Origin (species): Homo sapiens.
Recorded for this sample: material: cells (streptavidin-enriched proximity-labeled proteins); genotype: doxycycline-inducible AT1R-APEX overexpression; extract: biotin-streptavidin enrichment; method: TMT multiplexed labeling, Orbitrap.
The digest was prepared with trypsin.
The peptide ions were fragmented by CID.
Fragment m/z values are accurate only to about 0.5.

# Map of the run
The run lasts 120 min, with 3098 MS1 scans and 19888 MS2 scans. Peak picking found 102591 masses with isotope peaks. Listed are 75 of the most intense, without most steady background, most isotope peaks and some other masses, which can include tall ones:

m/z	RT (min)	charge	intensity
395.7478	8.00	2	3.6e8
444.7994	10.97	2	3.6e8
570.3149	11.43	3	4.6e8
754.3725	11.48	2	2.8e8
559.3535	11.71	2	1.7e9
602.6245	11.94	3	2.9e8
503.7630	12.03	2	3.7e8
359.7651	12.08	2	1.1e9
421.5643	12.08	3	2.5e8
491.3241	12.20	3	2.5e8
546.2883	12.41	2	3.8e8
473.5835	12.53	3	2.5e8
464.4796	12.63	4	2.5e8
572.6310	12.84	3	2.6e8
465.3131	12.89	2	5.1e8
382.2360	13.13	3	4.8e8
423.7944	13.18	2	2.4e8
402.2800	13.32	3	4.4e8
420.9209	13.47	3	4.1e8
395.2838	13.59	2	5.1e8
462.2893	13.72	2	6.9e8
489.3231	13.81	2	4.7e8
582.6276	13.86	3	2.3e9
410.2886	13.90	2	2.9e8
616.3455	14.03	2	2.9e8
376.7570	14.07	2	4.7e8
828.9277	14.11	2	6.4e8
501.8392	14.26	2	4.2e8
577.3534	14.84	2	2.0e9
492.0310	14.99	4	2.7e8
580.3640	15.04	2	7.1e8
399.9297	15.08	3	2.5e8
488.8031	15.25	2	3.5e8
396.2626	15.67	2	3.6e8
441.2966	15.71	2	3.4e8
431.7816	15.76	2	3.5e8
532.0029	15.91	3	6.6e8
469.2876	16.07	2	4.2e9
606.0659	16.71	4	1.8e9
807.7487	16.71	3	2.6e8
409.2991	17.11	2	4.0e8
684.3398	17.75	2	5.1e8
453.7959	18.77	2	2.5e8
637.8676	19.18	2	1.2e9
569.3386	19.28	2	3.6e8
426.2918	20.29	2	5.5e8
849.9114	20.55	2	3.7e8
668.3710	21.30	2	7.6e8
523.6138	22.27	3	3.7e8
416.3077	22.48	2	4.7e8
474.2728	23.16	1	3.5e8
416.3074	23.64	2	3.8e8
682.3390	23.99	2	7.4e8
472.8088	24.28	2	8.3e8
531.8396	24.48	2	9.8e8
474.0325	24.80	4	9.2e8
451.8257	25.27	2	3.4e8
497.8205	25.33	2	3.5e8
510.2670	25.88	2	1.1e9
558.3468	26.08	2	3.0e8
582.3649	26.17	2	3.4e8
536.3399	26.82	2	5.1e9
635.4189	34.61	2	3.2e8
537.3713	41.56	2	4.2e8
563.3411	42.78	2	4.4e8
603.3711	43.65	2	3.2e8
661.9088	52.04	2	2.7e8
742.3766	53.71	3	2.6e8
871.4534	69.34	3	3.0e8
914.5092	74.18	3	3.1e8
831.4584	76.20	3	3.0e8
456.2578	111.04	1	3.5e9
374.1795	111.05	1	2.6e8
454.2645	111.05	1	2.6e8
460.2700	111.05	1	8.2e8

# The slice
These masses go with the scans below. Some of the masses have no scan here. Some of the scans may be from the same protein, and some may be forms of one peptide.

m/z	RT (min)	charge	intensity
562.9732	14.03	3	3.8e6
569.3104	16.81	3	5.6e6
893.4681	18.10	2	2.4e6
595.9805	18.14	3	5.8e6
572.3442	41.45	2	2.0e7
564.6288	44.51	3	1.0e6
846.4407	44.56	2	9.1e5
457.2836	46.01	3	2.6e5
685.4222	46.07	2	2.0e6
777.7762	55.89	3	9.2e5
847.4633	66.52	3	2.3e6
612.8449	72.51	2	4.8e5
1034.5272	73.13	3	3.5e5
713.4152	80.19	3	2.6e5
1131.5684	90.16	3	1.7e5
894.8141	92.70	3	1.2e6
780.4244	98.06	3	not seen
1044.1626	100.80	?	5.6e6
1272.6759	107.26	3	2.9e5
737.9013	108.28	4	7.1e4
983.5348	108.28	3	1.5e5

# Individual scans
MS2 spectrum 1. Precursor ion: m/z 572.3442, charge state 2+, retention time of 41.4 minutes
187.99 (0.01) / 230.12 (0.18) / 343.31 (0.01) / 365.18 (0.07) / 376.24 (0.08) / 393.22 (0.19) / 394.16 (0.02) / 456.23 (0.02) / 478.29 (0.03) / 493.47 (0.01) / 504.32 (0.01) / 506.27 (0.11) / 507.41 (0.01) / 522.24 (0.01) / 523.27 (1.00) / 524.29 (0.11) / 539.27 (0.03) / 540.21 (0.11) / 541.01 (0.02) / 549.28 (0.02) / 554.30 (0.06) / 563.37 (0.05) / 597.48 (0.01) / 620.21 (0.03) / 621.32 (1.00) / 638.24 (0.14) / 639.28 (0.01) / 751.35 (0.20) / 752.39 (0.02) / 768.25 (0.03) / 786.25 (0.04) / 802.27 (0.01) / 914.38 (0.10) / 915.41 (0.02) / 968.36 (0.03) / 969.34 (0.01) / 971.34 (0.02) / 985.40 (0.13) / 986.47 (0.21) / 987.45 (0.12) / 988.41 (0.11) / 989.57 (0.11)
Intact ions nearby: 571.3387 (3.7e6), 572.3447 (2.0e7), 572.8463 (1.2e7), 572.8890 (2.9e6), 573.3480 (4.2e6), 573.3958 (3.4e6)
Marked peaks: -
First choice: unassigned

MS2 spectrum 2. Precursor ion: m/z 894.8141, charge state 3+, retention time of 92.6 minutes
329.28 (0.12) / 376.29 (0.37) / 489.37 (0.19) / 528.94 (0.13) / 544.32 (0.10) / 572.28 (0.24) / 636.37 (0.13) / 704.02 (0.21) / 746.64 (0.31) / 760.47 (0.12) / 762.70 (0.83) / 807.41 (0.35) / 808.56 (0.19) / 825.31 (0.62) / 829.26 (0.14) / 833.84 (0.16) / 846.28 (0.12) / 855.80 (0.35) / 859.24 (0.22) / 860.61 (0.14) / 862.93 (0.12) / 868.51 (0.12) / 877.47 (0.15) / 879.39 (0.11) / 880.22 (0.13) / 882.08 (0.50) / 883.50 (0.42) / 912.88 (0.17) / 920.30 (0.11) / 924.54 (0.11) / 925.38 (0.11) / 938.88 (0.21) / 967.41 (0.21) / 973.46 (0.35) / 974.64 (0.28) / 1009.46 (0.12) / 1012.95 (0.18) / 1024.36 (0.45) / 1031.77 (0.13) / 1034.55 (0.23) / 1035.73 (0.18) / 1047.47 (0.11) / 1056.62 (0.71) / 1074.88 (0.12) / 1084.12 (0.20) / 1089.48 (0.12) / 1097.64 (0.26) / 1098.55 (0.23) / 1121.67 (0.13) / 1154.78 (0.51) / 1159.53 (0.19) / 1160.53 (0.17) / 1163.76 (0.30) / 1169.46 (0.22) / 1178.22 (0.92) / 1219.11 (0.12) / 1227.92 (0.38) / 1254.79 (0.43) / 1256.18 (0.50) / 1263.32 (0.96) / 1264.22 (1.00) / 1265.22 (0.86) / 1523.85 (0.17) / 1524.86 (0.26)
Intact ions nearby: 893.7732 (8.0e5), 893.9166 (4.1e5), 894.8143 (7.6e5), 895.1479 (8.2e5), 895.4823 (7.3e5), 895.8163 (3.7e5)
Marked peaks:
b1: 329.28
y1: 376.29
y2: 489.37
a3: 544.32
b3: 572.28
y3: 636.37
y11++: 762.70
y5: 807.41
y5 M+1: 808.56
b12++: 825.31
y12++: 855.80
b13++: 882.08
y13++: 912.88
b14++: 938.88
b15++: 967.41
b7: 973.46
y15++: 1012.95
b16++: 1024.36
y7: 1034.55
y7 M+1: 1035.73
b17++: 1097.64
b8: 1159.53
b8 M+1: 1160.53
y11: 1523.85
First choice: [TMT6plex]-VNESSLNWPQLENIGNFIK[TMT6plex] + a sodium ion in place of a proton (+21.982 Da) (site open)
P(correct): 0.90
Protein: Calponin-3 (CNN3, Q15417)

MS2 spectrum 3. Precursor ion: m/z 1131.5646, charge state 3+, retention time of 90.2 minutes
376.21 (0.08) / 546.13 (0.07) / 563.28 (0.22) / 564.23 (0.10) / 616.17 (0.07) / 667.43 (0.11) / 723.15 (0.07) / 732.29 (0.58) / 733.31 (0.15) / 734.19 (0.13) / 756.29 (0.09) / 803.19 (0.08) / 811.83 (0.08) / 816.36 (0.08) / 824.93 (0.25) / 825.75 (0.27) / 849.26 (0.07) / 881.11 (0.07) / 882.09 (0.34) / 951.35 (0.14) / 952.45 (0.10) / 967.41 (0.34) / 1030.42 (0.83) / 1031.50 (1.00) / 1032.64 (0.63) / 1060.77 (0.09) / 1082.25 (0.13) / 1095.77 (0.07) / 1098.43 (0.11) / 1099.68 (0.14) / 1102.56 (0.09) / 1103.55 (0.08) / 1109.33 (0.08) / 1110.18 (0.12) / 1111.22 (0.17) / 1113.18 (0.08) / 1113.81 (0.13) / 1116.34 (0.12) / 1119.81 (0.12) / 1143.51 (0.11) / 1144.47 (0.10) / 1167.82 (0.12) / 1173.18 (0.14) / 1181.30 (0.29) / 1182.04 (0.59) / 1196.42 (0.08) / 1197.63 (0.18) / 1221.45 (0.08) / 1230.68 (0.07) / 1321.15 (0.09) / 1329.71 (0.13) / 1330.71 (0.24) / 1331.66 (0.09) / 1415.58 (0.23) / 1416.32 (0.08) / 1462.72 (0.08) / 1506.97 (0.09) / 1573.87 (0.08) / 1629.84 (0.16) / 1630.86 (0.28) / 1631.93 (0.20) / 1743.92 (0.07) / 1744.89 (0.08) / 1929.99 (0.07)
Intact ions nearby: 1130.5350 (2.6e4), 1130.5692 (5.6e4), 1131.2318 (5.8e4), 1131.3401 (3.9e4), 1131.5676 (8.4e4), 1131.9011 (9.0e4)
Marked peaks:
y4-NH3: 546.13
y4: 563.28
y4 M+1: 564.23
b4: 616.17
b10++: 667.43
b11++: 732.29
b12++: 824.93
b7: 951.35
b7 M+1: 952.45
b15++: 967.41
y9: 1030.42
b16++: 1031.50
b8: 1082.25
y18++: 1098.43
y10: 1143.51
y10 M+1: 1144.47
b18++: 1182.04
b9: 1196.42
b21-H2O++: 1321.15
y11: 1329.71
b11: 1462.72
y13: 1573.87
y14: 1630.86
y14 M+1: 1631.93
y15: 1743.92
y15 M+1: 1744.89
y16: 1929.99
First choice: [TMT6plex]-TTLAYGDMNHEWIGN[Deamidated]EWLPSLGLPQYR at M+1
P(correct): 0.85
Alternatives: something unlisted, 0.15
Protein: Liprin-alpha-1 (PPFIA1, Q13136)

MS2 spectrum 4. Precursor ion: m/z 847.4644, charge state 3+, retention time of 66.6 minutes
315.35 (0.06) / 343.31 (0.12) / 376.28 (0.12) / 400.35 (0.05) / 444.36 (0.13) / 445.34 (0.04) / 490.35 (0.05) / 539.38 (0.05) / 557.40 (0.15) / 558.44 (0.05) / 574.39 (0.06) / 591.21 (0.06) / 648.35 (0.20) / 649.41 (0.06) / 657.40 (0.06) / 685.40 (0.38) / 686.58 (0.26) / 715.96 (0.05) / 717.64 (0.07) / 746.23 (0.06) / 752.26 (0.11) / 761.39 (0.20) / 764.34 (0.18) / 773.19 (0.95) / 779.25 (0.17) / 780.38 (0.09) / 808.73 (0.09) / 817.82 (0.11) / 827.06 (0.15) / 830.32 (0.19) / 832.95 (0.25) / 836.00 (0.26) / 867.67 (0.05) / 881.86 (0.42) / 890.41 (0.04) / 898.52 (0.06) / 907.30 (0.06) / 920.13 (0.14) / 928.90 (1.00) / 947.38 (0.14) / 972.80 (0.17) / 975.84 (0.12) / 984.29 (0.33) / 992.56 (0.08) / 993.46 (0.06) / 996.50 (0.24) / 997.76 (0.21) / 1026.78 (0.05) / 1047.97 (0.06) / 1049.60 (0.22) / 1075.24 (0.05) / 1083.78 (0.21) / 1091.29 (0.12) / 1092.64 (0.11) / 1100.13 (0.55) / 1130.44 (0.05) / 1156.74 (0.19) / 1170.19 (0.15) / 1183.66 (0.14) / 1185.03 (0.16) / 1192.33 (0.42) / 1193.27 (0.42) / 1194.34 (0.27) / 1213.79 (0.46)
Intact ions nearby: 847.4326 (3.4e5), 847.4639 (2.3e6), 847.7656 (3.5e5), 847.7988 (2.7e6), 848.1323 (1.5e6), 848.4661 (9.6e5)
Marked peaks: -
First choice: unidentified

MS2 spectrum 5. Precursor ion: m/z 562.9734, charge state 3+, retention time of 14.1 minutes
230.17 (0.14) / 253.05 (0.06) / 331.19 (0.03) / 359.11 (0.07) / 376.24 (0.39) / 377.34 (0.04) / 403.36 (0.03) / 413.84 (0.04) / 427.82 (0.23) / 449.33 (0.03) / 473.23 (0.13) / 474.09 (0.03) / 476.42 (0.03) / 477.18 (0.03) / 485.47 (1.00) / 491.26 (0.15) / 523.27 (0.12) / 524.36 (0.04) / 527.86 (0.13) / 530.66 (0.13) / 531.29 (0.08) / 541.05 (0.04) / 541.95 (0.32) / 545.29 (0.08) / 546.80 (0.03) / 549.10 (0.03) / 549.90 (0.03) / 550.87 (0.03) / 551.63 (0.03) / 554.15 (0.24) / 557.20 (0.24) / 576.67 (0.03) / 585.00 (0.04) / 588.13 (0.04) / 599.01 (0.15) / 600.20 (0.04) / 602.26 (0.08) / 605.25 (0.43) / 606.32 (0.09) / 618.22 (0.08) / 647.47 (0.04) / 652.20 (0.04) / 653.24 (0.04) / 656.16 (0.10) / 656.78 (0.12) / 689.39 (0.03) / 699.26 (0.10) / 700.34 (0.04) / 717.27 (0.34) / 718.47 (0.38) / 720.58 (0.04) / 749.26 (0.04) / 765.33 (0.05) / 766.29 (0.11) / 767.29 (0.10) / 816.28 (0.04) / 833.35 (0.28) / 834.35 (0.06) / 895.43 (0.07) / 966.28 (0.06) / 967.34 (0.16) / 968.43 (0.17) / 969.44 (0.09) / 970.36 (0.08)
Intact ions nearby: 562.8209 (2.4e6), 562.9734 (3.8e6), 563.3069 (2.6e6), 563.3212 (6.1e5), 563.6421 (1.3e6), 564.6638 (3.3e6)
Marked peaks:
a1: 331.19
y1: 376.24
y1 M+1: 377.34
b6++: 427.82
y2-H2O: 473.23
y2-H2O M+1: 474.09
b7++: 485.47
y2: 491.26
b3: 531.29
b8++: 541.95
prec-H2O+++: 557.20
b9++: 599.01
y3: 605.25
y3 M+1: 606.32
b4: 618.22
b5-H2O: 699.26
b5: 717.27
y4: 718.47
y5: 833.35
y5 M+1: 834.35
First choice: [TMT6plex]-EATSVHDLNDK[TMT6plex]
P(correct): 0.99
Protein: Liprin-alpha-1 (PPFIA1, Q13136)

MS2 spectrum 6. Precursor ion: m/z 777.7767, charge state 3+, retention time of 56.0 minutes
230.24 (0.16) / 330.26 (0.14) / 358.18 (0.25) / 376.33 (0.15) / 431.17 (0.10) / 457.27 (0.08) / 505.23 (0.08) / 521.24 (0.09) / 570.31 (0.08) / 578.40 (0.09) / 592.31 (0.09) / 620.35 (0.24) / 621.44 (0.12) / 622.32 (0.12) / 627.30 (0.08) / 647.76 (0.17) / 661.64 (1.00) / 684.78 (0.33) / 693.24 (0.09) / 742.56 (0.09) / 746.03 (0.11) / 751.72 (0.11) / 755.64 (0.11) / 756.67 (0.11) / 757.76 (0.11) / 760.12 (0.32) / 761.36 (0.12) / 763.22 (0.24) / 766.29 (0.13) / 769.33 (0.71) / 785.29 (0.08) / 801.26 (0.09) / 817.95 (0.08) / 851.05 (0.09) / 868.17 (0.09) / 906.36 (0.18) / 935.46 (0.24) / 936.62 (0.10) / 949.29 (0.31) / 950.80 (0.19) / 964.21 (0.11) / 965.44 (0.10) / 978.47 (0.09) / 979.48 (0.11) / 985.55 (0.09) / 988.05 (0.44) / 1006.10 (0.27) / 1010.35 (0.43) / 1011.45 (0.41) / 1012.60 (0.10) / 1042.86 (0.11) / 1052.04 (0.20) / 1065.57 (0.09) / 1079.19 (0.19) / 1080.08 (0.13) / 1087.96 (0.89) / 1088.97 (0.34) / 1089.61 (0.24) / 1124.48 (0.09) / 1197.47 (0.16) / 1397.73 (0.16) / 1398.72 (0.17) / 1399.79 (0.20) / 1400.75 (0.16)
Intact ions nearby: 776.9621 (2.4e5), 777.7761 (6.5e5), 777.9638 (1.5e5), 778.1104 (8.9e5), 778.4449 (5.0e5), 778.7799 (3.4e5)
Marked peaks:
a1: 330.26
b1: 358.18
b2: 521.24
b8++: 661.64
y9++: 684.78
b4: 693.24
y11++: 769.33
b11++: 817.95
y14++: 906.36
b13++: 949.29
y15++: 988.05
y8: 1010.35
b15++: 1079.19
First choice: [TMT6plex]-QYTATGLK[TMT6plex]PESVYLFR
P(correct): 0.95
Protein: Protein sidekick-2 (SDK2, Q58EX2)

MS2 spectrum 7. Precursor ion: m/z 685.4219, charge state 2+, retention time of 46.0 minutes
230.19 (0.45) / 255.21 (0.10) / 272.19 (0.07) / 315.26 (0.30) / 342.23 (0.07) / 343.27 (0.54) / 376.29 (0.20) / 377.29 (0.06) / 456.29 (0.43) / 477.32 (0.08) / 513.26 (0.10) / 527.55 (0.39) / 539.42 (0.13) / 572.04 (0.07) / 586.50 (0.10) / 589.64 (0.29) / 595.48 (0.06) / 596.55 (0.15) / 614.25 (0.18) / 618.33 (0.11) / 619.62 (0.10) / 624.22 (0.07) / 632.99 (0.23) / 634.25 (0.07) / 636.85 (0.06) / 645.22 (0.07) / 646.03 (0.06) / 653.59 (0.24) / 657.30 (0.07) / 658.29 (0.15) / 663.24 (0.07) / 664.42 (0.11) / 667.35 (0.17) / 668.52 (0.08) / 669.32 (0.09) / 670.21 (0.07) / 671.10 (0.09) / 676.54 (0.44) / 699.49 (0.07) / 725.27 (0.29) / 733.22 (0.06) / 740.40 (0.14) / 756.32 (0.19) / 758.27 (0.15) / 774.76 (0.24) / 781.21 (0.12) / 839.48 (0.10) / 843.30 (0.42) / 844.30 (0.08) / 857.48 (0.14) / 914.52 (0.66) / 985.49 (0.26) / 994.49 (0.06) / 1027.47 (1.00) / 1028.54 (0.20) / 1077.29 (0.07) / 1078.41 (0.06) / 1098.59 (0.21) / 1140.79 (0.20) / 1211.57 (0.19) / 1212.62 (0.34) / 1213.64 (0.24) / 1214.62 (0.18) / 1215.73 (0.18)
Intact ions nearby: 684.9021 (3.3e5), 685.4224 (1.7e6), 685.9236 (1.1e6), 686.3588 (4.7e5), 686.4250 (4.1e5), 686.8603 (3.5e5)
Marked peaks:
y2: 272.19
a1: 315.26
b1: 343.27
b2: 456.29
y4: 513.26
b3: 527.55
b4: 614.25
prec-H2O++: 676.54
y6: 699.49
b6-H2O: 740.40
y7: 756.32
b6: 758.27
b7-H2O: 839.48
y8: 843.30
y8 M+1: 844.30
b7: 857.48
y9: 914.52
b8: 985.49
y10: 1027.47
y10 M+1: 1028.54
b9: 1098.59
First choice: [TMT6plex]-ILASGSVQLPR
P(correct): 0.99
Protein: Protein sidekick-2 (SDK2, Q58EX2)

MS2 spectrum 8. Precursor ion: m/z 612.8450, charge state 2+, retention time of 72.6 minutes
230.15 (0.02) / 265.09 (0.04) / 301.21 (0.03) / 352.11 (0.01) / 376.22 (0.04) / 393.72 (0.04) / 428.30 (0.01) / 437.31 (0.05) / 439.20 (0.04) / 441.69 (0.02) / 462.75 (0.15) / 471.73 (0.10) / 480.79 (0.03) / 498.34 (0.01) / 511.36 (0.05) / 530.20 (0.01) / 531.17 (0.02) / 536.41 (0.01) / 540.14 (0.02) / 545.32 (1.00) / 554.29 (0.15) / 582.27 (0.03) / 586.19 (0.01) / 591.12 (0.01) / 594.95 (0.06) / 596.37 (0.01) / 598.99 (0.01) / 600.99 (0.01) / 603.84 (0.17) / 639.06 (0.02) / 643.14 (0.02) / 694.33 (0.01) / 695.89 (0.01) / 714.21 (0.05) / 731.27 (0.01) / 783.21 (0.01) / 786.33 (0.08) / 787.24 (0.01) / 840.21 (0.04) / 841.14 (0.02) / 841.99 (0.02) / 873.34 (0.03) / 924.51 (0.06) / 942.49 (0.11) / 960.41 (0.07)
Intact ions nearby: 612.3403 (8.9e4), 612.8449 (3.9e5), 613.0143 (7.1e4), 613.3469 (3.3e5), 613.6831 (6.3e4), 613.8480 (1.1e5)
Marked peaks:
y2: 265.09
b1: 301.21
y4: 439.20
b3: 511.36
a4: 554.29
b4: 582.27
prec-H2O++: 603.84
y7: 714.21
b6: 786.33
b6 M+1: 787.24
b7: 873.34
y9: 924.51
b8-H2O: 942.49
b8: 960.41
First choice: [TMT6plex]-APIAGFSSFV
P(correct): 0.99
Protein: Protein sidekick-2 (SDK2, Q58EX2)

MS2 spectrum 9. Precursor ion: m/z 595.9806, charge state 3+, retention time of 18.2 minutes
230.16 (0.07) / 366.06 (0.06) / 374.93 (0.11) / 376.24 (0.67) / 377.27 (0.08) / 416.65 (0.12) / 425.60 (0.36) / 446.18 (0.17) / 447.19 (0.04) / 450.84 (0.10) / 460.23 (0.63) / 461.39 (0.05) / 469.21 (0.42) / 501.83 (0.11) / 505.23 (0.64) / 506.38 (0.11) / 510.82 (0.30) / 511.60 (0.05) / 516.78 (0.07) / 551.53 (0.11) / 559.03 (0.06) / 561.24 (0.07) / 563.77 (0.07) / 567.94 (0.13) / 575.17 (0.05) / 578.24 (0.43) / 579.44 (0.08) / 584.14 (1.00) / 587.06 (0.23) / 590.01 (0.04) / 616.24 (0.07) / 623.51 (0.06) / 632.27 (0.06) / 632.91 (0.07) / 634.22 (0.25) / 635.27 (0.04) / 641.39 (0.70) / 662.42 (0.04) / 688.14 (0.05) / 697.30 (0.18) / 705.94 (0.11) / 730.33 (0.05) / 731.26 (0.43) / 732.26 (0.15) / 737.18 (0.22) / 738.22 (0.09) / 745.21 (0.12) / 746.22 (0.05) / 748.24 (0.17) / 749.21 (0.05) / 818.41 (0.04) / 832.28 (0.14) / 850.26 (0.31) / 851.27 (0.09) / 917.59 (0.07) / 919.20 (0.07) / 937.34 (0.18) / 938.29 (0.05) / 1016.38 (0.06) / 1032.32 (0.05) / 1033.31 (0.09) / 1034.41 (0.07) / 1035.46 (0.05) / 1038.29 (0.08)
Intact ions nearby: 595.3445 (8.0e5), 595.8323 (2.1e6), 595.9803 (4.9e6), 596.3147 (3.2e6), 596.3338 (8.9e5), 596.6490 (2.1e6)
Marked peaks:
y1: 376.24
y1 M+1: 377.27
b5++ or y5++: 425.60
b6++ or y6++: 469.21
y2: 505.23
y2 M+1: 506.38
b7-H2O++: 510.82
b8-H2O++: 567.94
y3-H2O: 616.24
y3: 634.22
y3 M+1: 635.27
b9++: 641.39
y10++: 697.30
b10++: 705.94
y4-H2O: 730.33
y4-NH3: 731.26
y4-NH3 M+1: 732.26
b4: 737.18
b4 M+1: 738.22
y4: 748.24
y4 M+1: 749.21
b5-H2O or y5-NH3: 832.28
b5: 850.26
b5 M+1: 851.27
b6: 937.34
b6 M+1: 938.29
b7: 1038.29
First choice: [TMT6plex]-YESQLSTNEEK[TMT6plex]
P(correct): 0.99
Protein: Zinc transporter ZIP6 (SLC39A6, Q13433)

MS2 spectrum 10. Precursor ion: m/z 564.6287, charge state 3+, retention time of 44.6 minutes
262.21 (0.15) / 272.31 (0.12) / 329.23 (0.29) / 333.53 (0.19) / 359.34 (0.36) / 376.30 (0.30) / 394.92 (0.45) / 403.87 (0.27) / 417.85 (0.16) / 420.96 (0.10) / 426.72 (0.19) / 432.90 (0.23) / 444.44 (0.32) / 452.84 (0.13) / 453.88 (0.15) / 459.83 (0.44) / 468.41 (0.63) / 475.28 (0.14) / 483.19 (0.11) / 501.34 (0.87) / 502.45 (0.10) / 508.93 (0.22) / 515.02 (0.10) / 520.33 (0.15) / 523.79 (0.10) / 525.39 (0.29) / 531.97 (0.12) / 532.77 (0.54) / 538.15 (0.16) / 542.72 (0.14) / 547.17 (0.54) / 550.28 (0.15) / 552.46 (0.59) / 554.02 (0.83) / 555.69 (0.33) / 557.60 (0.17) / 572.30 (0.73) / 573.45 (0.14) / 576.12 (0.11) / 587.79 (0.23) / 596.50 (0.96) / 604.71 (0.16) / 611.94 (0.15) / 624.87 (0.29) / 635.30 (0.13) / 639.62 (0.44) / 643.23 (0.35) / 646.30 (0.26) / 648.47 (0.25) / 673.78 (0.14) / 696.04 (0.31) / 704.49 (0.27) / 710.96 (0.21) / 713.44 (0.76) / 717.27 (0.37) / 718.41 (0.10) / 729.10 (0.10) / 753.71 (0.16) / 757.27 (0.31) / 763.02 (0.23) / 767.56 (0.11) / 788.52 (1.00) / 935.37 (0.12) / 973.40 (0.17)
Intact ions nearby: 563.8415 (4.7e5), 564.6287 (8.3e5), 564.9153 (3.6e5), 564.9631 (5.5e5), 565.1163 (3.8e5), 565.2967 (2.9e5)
Marked peaks:
y2: 272.31
y3: 329.23
y4: 444.44
y9++: 452.84
b7++: 468.41
y5-H2O: 483.19
y5: 501.34
y5 M+1: 502.45
y11++: 523.79
b8++: 525.39
b3: 547.17
y6: 572.30
b10++: 596.50
b11++: 624.87
y7: 643.23
b4: 646.30
b13++: 710.96
b5: 717.27
b5 M+1: 718.41
y8: 757.27
b6: 788.52
b7: 935.37
First choice: [TMT6plex]-MVSVAAFNAAGDGPR
P(correct): 0.99
Protein: Protein sidekick-2 (SDK2, Q58EX2)

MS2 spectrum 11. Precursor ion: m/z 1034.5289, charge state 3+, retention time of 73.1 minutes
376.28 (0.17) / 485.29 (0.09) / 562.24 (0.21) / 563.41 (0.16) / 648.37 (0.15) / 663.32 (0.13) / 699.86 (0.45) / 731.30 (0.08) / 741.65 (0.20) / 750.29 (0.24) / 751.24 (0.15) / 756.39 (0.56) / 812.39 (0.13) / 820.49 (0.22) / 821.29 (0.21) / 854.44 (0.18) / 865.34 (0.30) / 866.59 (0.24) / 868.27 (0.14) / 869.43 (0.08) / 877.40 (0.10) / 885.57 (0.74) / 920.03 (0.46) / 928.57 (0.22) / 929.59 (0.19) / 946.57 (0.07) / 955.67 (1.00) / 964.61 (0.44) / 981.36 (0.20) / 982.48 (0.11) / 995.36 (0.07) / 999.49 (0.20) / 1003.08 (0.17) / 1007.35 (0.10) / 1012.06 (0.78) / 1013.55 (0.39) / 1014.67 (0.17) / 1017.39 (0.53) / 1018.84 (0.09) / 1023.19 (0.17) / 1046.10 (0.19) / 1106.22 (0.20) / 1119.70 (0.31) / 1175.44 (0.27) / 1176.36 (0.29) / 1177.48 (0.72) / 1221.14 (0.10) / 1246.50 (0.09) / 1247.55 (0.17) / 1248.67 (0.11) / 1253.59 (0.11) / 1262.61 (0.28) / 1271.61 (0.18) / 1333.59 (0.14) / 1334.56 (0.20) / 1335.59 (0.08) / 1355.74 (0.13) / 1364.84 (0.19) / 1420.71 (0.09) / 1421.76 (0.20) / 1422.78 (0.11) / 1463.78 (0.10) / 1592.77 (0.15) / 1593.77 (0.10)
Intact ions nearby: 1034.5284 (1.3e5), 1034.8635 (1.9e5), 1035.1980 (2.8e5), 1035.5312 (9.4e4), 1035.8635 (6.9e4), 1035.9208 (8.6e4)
Marked peaks:
y1: 376.28
y2: 562.24
y3: 663.32
b11++: 699.86
b5: 731.30
y4: 750.29
b12++: 756.39
b13++: 820.49
y5: 865.34
b6: 868.27
b6 M+1: 869.43
b15++: 928.57
b7: 981.36
b7 M+1: 982.48
y6-NH3: 995.36
y15++: 1017.39
y7: 1175.44
b19++: 1176.36
y8: 1246.50
y9: 1333.59
First choice: [TMT6plex]-GPLFSHLSSQNIEESAYFDSTWK[TMT6plex]
P(correct): 0.99
Protein: Zinc transporter ZIP6 (SLC39A6, Q13433)

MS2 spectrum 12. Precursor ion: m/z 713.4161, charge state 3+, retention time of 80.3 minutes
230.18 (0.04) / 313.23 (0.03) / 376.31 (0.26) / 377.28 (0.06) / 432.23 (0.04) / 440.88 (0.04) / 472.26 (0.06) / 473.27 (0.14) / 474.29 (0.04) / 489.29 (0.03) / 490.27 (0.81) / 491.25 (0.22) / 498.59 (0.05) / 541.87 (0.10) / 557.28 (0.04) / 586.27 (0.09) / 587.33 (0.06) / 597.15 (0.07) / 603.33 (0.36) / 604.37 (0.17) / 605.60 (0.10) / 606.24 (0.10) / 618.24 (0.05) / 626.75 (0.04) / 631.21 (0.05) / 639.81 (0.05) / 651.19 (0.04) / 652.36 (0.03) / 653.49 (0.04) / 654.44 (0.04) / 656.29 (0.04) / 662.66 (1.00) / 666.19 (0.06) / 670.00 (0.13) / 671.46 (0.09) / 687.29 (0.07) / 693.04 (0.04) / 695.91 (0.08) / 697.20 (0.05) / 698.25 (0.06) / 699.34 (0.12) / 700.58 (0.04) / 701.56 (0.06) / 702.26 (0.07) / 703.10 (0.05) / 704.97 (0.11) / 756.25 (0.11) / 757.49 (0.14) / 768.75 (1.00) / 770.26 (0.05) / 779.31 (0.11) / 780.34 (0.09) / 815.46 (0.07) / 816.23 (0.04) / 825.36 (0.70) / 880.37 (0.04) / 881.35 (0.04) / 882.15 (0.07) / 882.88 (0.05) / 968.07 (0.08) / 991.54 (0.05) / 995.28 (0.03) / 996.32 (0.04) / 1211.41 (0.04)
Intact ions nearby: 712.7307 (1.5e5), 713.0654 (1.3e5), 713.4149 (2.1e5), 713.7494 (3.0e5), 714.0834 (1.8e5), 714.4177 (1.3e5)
Marked peaks:
y1: 376.31
y1 M+1: 377.28
y2-H2O: 472.26
y2-NH3: 473.27
y2-NH3 M+1: 474.29
y2: 490.27
y2 M+1: 491.25
b7++: 541.87
y3-NH3: 586.27
y3: 603.33
y3 M+1: 604.37
b8++: 606.24
b9++: 662.66
b3: 666.19
y10-H2O++: 671.46
y4-NH3: 699.34
b11++: 768.75
b4: 779.31
y5: 815.46
b12++: 825.36
b5: 880.37
b13++: 882.15
First choice: [TMT6plex]-YC[Carbamidomethyl]ILTDSQLVLLNK[TMT6plex]
P(correct): 0.99
Protein: Isoform 2 of Ras GTPase-activating protein nGAP (RASAL2, Q9UJF2-2)

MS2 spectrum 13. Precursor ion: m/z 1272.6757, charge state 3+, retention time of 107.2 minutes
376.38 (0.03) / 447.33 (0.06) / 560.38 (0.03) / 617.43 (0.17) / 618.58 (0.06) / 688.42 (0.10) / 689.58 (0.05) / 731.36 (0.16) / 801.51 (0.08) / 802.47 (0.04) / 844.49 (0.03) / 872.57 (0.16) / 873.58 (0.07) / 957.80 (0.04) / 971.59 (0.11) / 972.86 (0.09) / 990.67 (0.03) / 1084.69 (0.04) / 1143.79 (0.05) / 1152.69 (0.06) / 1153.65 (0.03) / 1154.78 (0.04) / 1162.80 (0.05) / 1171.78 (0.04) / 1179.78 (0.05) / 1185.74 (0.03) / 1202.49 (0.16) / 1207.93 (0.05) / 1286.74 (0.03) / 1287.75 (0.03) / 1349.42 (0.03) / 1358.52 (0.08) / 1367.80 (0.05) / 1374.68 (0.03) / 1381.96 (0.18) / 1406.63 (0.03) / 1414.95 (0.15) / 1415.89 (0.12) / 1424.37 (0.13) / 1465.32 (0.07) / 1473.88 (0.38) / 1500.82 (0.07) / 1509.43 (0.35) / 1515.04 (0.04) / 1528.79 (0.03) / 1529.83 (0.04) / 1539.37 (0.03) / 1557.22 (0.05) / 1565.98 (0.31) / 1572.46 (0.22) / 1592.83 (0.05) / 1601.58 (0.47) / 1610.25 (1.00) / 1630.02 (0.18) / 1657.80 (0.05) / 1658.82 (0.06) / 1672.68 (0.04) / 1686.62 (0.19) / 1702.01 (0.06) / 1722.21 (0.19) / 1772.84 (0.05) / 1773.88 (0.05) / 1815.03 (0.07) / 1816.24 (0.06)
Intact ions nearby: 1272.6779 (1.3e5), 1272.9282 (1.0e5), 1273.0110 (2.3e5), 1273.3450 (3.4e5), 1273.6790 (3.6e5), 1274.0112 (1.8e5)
Marked peaks:
y1: 376.38
y2: 447.33
y3: 560.38
y4: 617.43
y4 M+1: 618.58
y5: 688.42
y5 M+1: 689.58
y6: 801.51
y6 M+1: 802.47
y7: 872.57
y7 M+1: 873.58
y8: 971.59
y9: 1084.69
y10: 1185.74
y11: 1286.74
y12: 1414.95
y12 M+1: 1415.89
b11: 1528.79
y28-H2O++: 1610.25
b12: 1657.80
First choice: [TMT6plex]-PHDIFEANDLFENGNMTQVQTTLVALAGLAK[TMT6plex]
P(correct): 0.99
Protein: Calponin-3 (CNN3, Q15417)

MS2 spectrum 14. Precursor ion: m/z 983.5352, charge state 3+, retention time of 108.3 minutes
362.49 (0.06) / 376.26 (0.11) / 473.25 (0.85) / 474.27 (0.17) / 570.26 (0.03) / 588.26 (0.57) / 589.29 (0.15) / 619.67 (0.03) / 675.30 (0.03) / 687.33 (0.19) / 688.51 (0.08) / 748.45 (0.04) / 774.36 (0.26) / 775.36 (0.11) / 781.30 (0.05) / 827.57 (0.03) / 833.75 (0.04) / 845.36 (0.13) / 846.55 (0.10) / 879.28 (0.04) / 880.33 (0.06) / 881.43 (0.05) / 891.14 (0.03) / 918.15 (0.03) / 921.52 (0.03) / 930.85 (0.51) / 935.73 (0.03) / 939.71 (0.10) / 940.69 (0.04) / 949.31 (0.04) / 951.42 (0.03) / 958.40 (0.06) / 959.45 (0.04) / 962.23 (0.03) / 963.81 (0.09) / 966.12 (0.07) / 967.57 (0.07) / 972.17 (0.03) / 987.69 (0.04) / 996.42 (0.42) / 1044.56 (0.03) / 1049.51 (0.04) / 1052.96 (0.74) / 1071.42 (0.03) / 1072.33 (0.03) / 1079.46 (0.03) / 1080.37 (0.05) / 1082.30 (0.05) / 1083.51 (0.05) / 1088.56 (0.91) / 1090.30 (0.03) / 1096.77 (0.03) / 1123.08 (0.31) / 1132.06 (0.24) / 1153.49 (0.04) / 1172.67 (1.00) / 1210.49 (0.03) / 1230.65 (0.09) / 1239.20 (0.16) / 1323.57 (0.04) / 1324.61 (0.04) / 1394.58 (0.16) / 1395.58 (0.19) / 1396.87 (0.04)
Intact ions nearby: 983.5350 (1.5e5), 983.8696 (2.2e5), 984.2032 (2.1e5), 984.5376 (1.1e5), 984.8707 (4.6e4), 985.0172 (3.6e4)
Marked peaks:
y1: 376.26
y2: 473.25
y2 M+1: 474.27
y3-H2O: 570.26
y3: 588.26
y3 M+1: 589.29
y4: 687.33
y4 M+1: 688.51
b4: 748.45
y5: 774.36
y5 M+1: 775.36
y6: 845.36
b5: 879.28
b14-H2O++: 930.85
b14++: 939.71
y7: 958.40
y7 M+1: 959.45
b15++: 996.42
b16++: 1052.96
b17++: 1088.56
b18-H2O++ or b18-NH3++: 1123.08
b18++: 1132.06
b9: 1323.57
b10: 1394.58
First choice: [TMT6plex]-YILEMSENNAPWTVLLASVDPK[TMT6plex]
P(correct): 0.99
Protein: Protein sidekick-2 (SDK2, Q58EX2)

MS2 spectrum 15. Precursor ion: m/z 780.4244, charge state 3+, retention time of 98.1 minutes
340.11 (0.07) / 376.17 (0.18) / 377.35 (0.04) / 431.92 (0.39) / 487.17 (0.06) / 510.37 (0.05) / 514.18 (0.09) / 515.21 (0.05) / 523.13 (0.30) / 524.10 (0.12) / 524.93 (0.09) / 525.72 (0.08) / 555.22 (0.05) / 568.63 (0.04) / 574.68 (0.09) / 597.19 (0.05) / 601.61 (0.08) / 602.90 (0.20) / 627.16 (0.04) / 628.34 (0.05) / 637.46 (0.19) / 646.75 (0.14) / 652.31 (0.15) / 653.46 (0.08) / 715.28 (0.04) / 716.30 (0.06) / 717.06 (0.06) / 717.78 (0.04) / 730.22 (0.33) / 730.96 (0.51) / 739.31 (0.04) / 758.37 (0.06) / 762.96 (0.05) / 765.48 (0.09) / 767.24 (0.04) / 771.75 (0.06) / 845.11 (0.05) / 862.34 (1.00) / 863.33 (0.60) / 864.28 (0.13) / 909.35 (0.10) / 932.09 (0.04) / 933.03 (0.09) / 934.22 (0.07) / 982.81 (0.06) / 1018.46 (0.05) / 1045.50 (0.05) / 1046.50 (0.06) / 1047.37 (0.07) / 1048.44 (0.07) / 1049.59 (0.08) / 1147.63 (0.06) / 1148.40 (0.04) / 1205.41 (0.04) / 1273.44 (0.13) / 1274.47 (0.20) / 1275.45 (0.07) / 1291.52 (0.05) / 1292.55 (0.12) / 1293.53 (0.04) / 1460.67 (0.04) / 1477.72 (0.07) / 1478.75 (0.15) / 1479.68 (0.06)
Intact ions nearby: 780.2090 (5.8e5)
Marked peaks:
y1: 376.17
y1 M+1: 377.35
y5++: 431.92
y2: 523.13
y2 M+1: 524.10
b3: 555.22
b8++: 574.68
b9++: 602.90
b10-H2O++: 637.46
b10++: 646.75
y3: 652.31
y3 M+1: 653.46
b11-H2O++: 730.22
b11++: 739.31
y4: 765.48
y5: 862.34
y5 M+1: 863.33
b14++: 909.35
b7: 1018.46
b8: 1147.63
b10-H2O: 1273.44
b10: 1291.52
b11: 1477.72
First choice: [TMT6plex]-LVLTC[Carbamidomethyl]MAEGSWPLEFK[TMT6plex]
P(correct): 0.99
Protein: Protein sidekick-2 (SDK2, Q58EX2)

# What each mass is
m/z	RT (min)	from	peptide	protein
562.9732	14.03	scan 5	[TMT6plex]-EATSVHDLNDK[TMT6plex]	PPFIA1
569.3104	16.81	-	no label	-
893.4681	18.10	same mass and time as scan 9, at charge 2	[TMT6plex]-YESQLSTNEEK[TMT6plex]	SLC39A6
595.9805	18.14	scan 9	[TMT6plex]-YESQLSTNEEK[TMT6plex]	SLC39A6
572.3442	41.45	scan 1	no label	-
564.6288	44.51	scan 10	[TMT6plex]-MVSVAAFNAAGDGPR	SDK2
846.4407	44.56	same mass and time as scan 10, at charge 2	[TMT6plex]-MVSVAAFNAAGDGPR	SDK2
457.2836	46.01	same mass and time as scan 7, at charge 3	[TMT6plex]-ILASGSVQLPR	SDK2
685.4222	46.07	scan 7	[TMT6plex]-ILASGSVQLPR	SDK2
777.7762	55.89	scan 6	[TMT6plex]-QYTATGLK[TMT6plex]PESVYLFR	SDK2
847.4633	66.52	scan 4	no label	-
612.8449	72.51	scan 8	[TMT6plex]-APIAGFSSFV	SDK2
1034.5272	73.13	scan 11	[TMT6plex]-GPLFSHLSSQNIEESAYFDSTWK[TMT6plex]	SLC39A6
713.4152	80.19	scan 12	[TMT6plex]-YC[Carbamidomethyl]ILTDSQLVLLNK[TMT6plex]	RASAL2
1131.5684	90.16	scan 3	[TMT6plex]-TTLAYGDMNHEWIGN[Deamidated]EWLPSLGLPQYR at M+1	PPFIA1
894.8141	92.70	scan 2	[TMT6plex]-VNESSLNWPQLENIGNFIK[TMT6plex] with a sodium ion in place of a proton (+21.982 Da) (unlocalised)	CNN3
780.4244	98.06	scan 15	[TMT6plex]-LVLTC[Carbamidomethyl]MAEGSWPLEFK[TMT6plex]	SDK2
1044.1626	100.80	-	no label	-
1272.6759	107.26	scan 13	[TMT6plex]-PHDIFEANDLFENGNMTQVQTTLVALAGLAK[TMT6plex]	CNN3
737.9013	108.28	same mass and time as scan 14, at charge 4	[TMT6plex]-YILEMSENNAPWTVLLASVDPK[TMT6plex]	SDK2
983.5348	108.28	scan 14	[TMT6plex]-YILEMSENNAPWTVLLASVDPK[TMT6plex]	SDK2

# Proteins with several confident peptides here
- Scans 2 and 13: 2 peptides of Calponin-3 (CNN3, Q15417). These scans cover residues 73-91 and 100-130 of its 329 residues.
- Scans 3 and 5: 2 peptides of Liprin-alpha-1 (PPFIA1, Q13136). These scans cover residues 335-345 and 955-981 of its 1202 residues.
- Scans 6, 7, 8, 10, 14 and 15: 6 peptides of Protein sidekick-2 (SDK2, Q58EX2). These scans cover residues 44-59, 441-451, 625-646, 1359-1374, 1697-1711 and 2163-2172 of its 2172 residues.
- Scans 9 and 11: 2 peptides of Zinc transporter ZIP6 (SLC39A6, Q13433). These scans cover residues 401-423 and 473-483 of its 755 residues.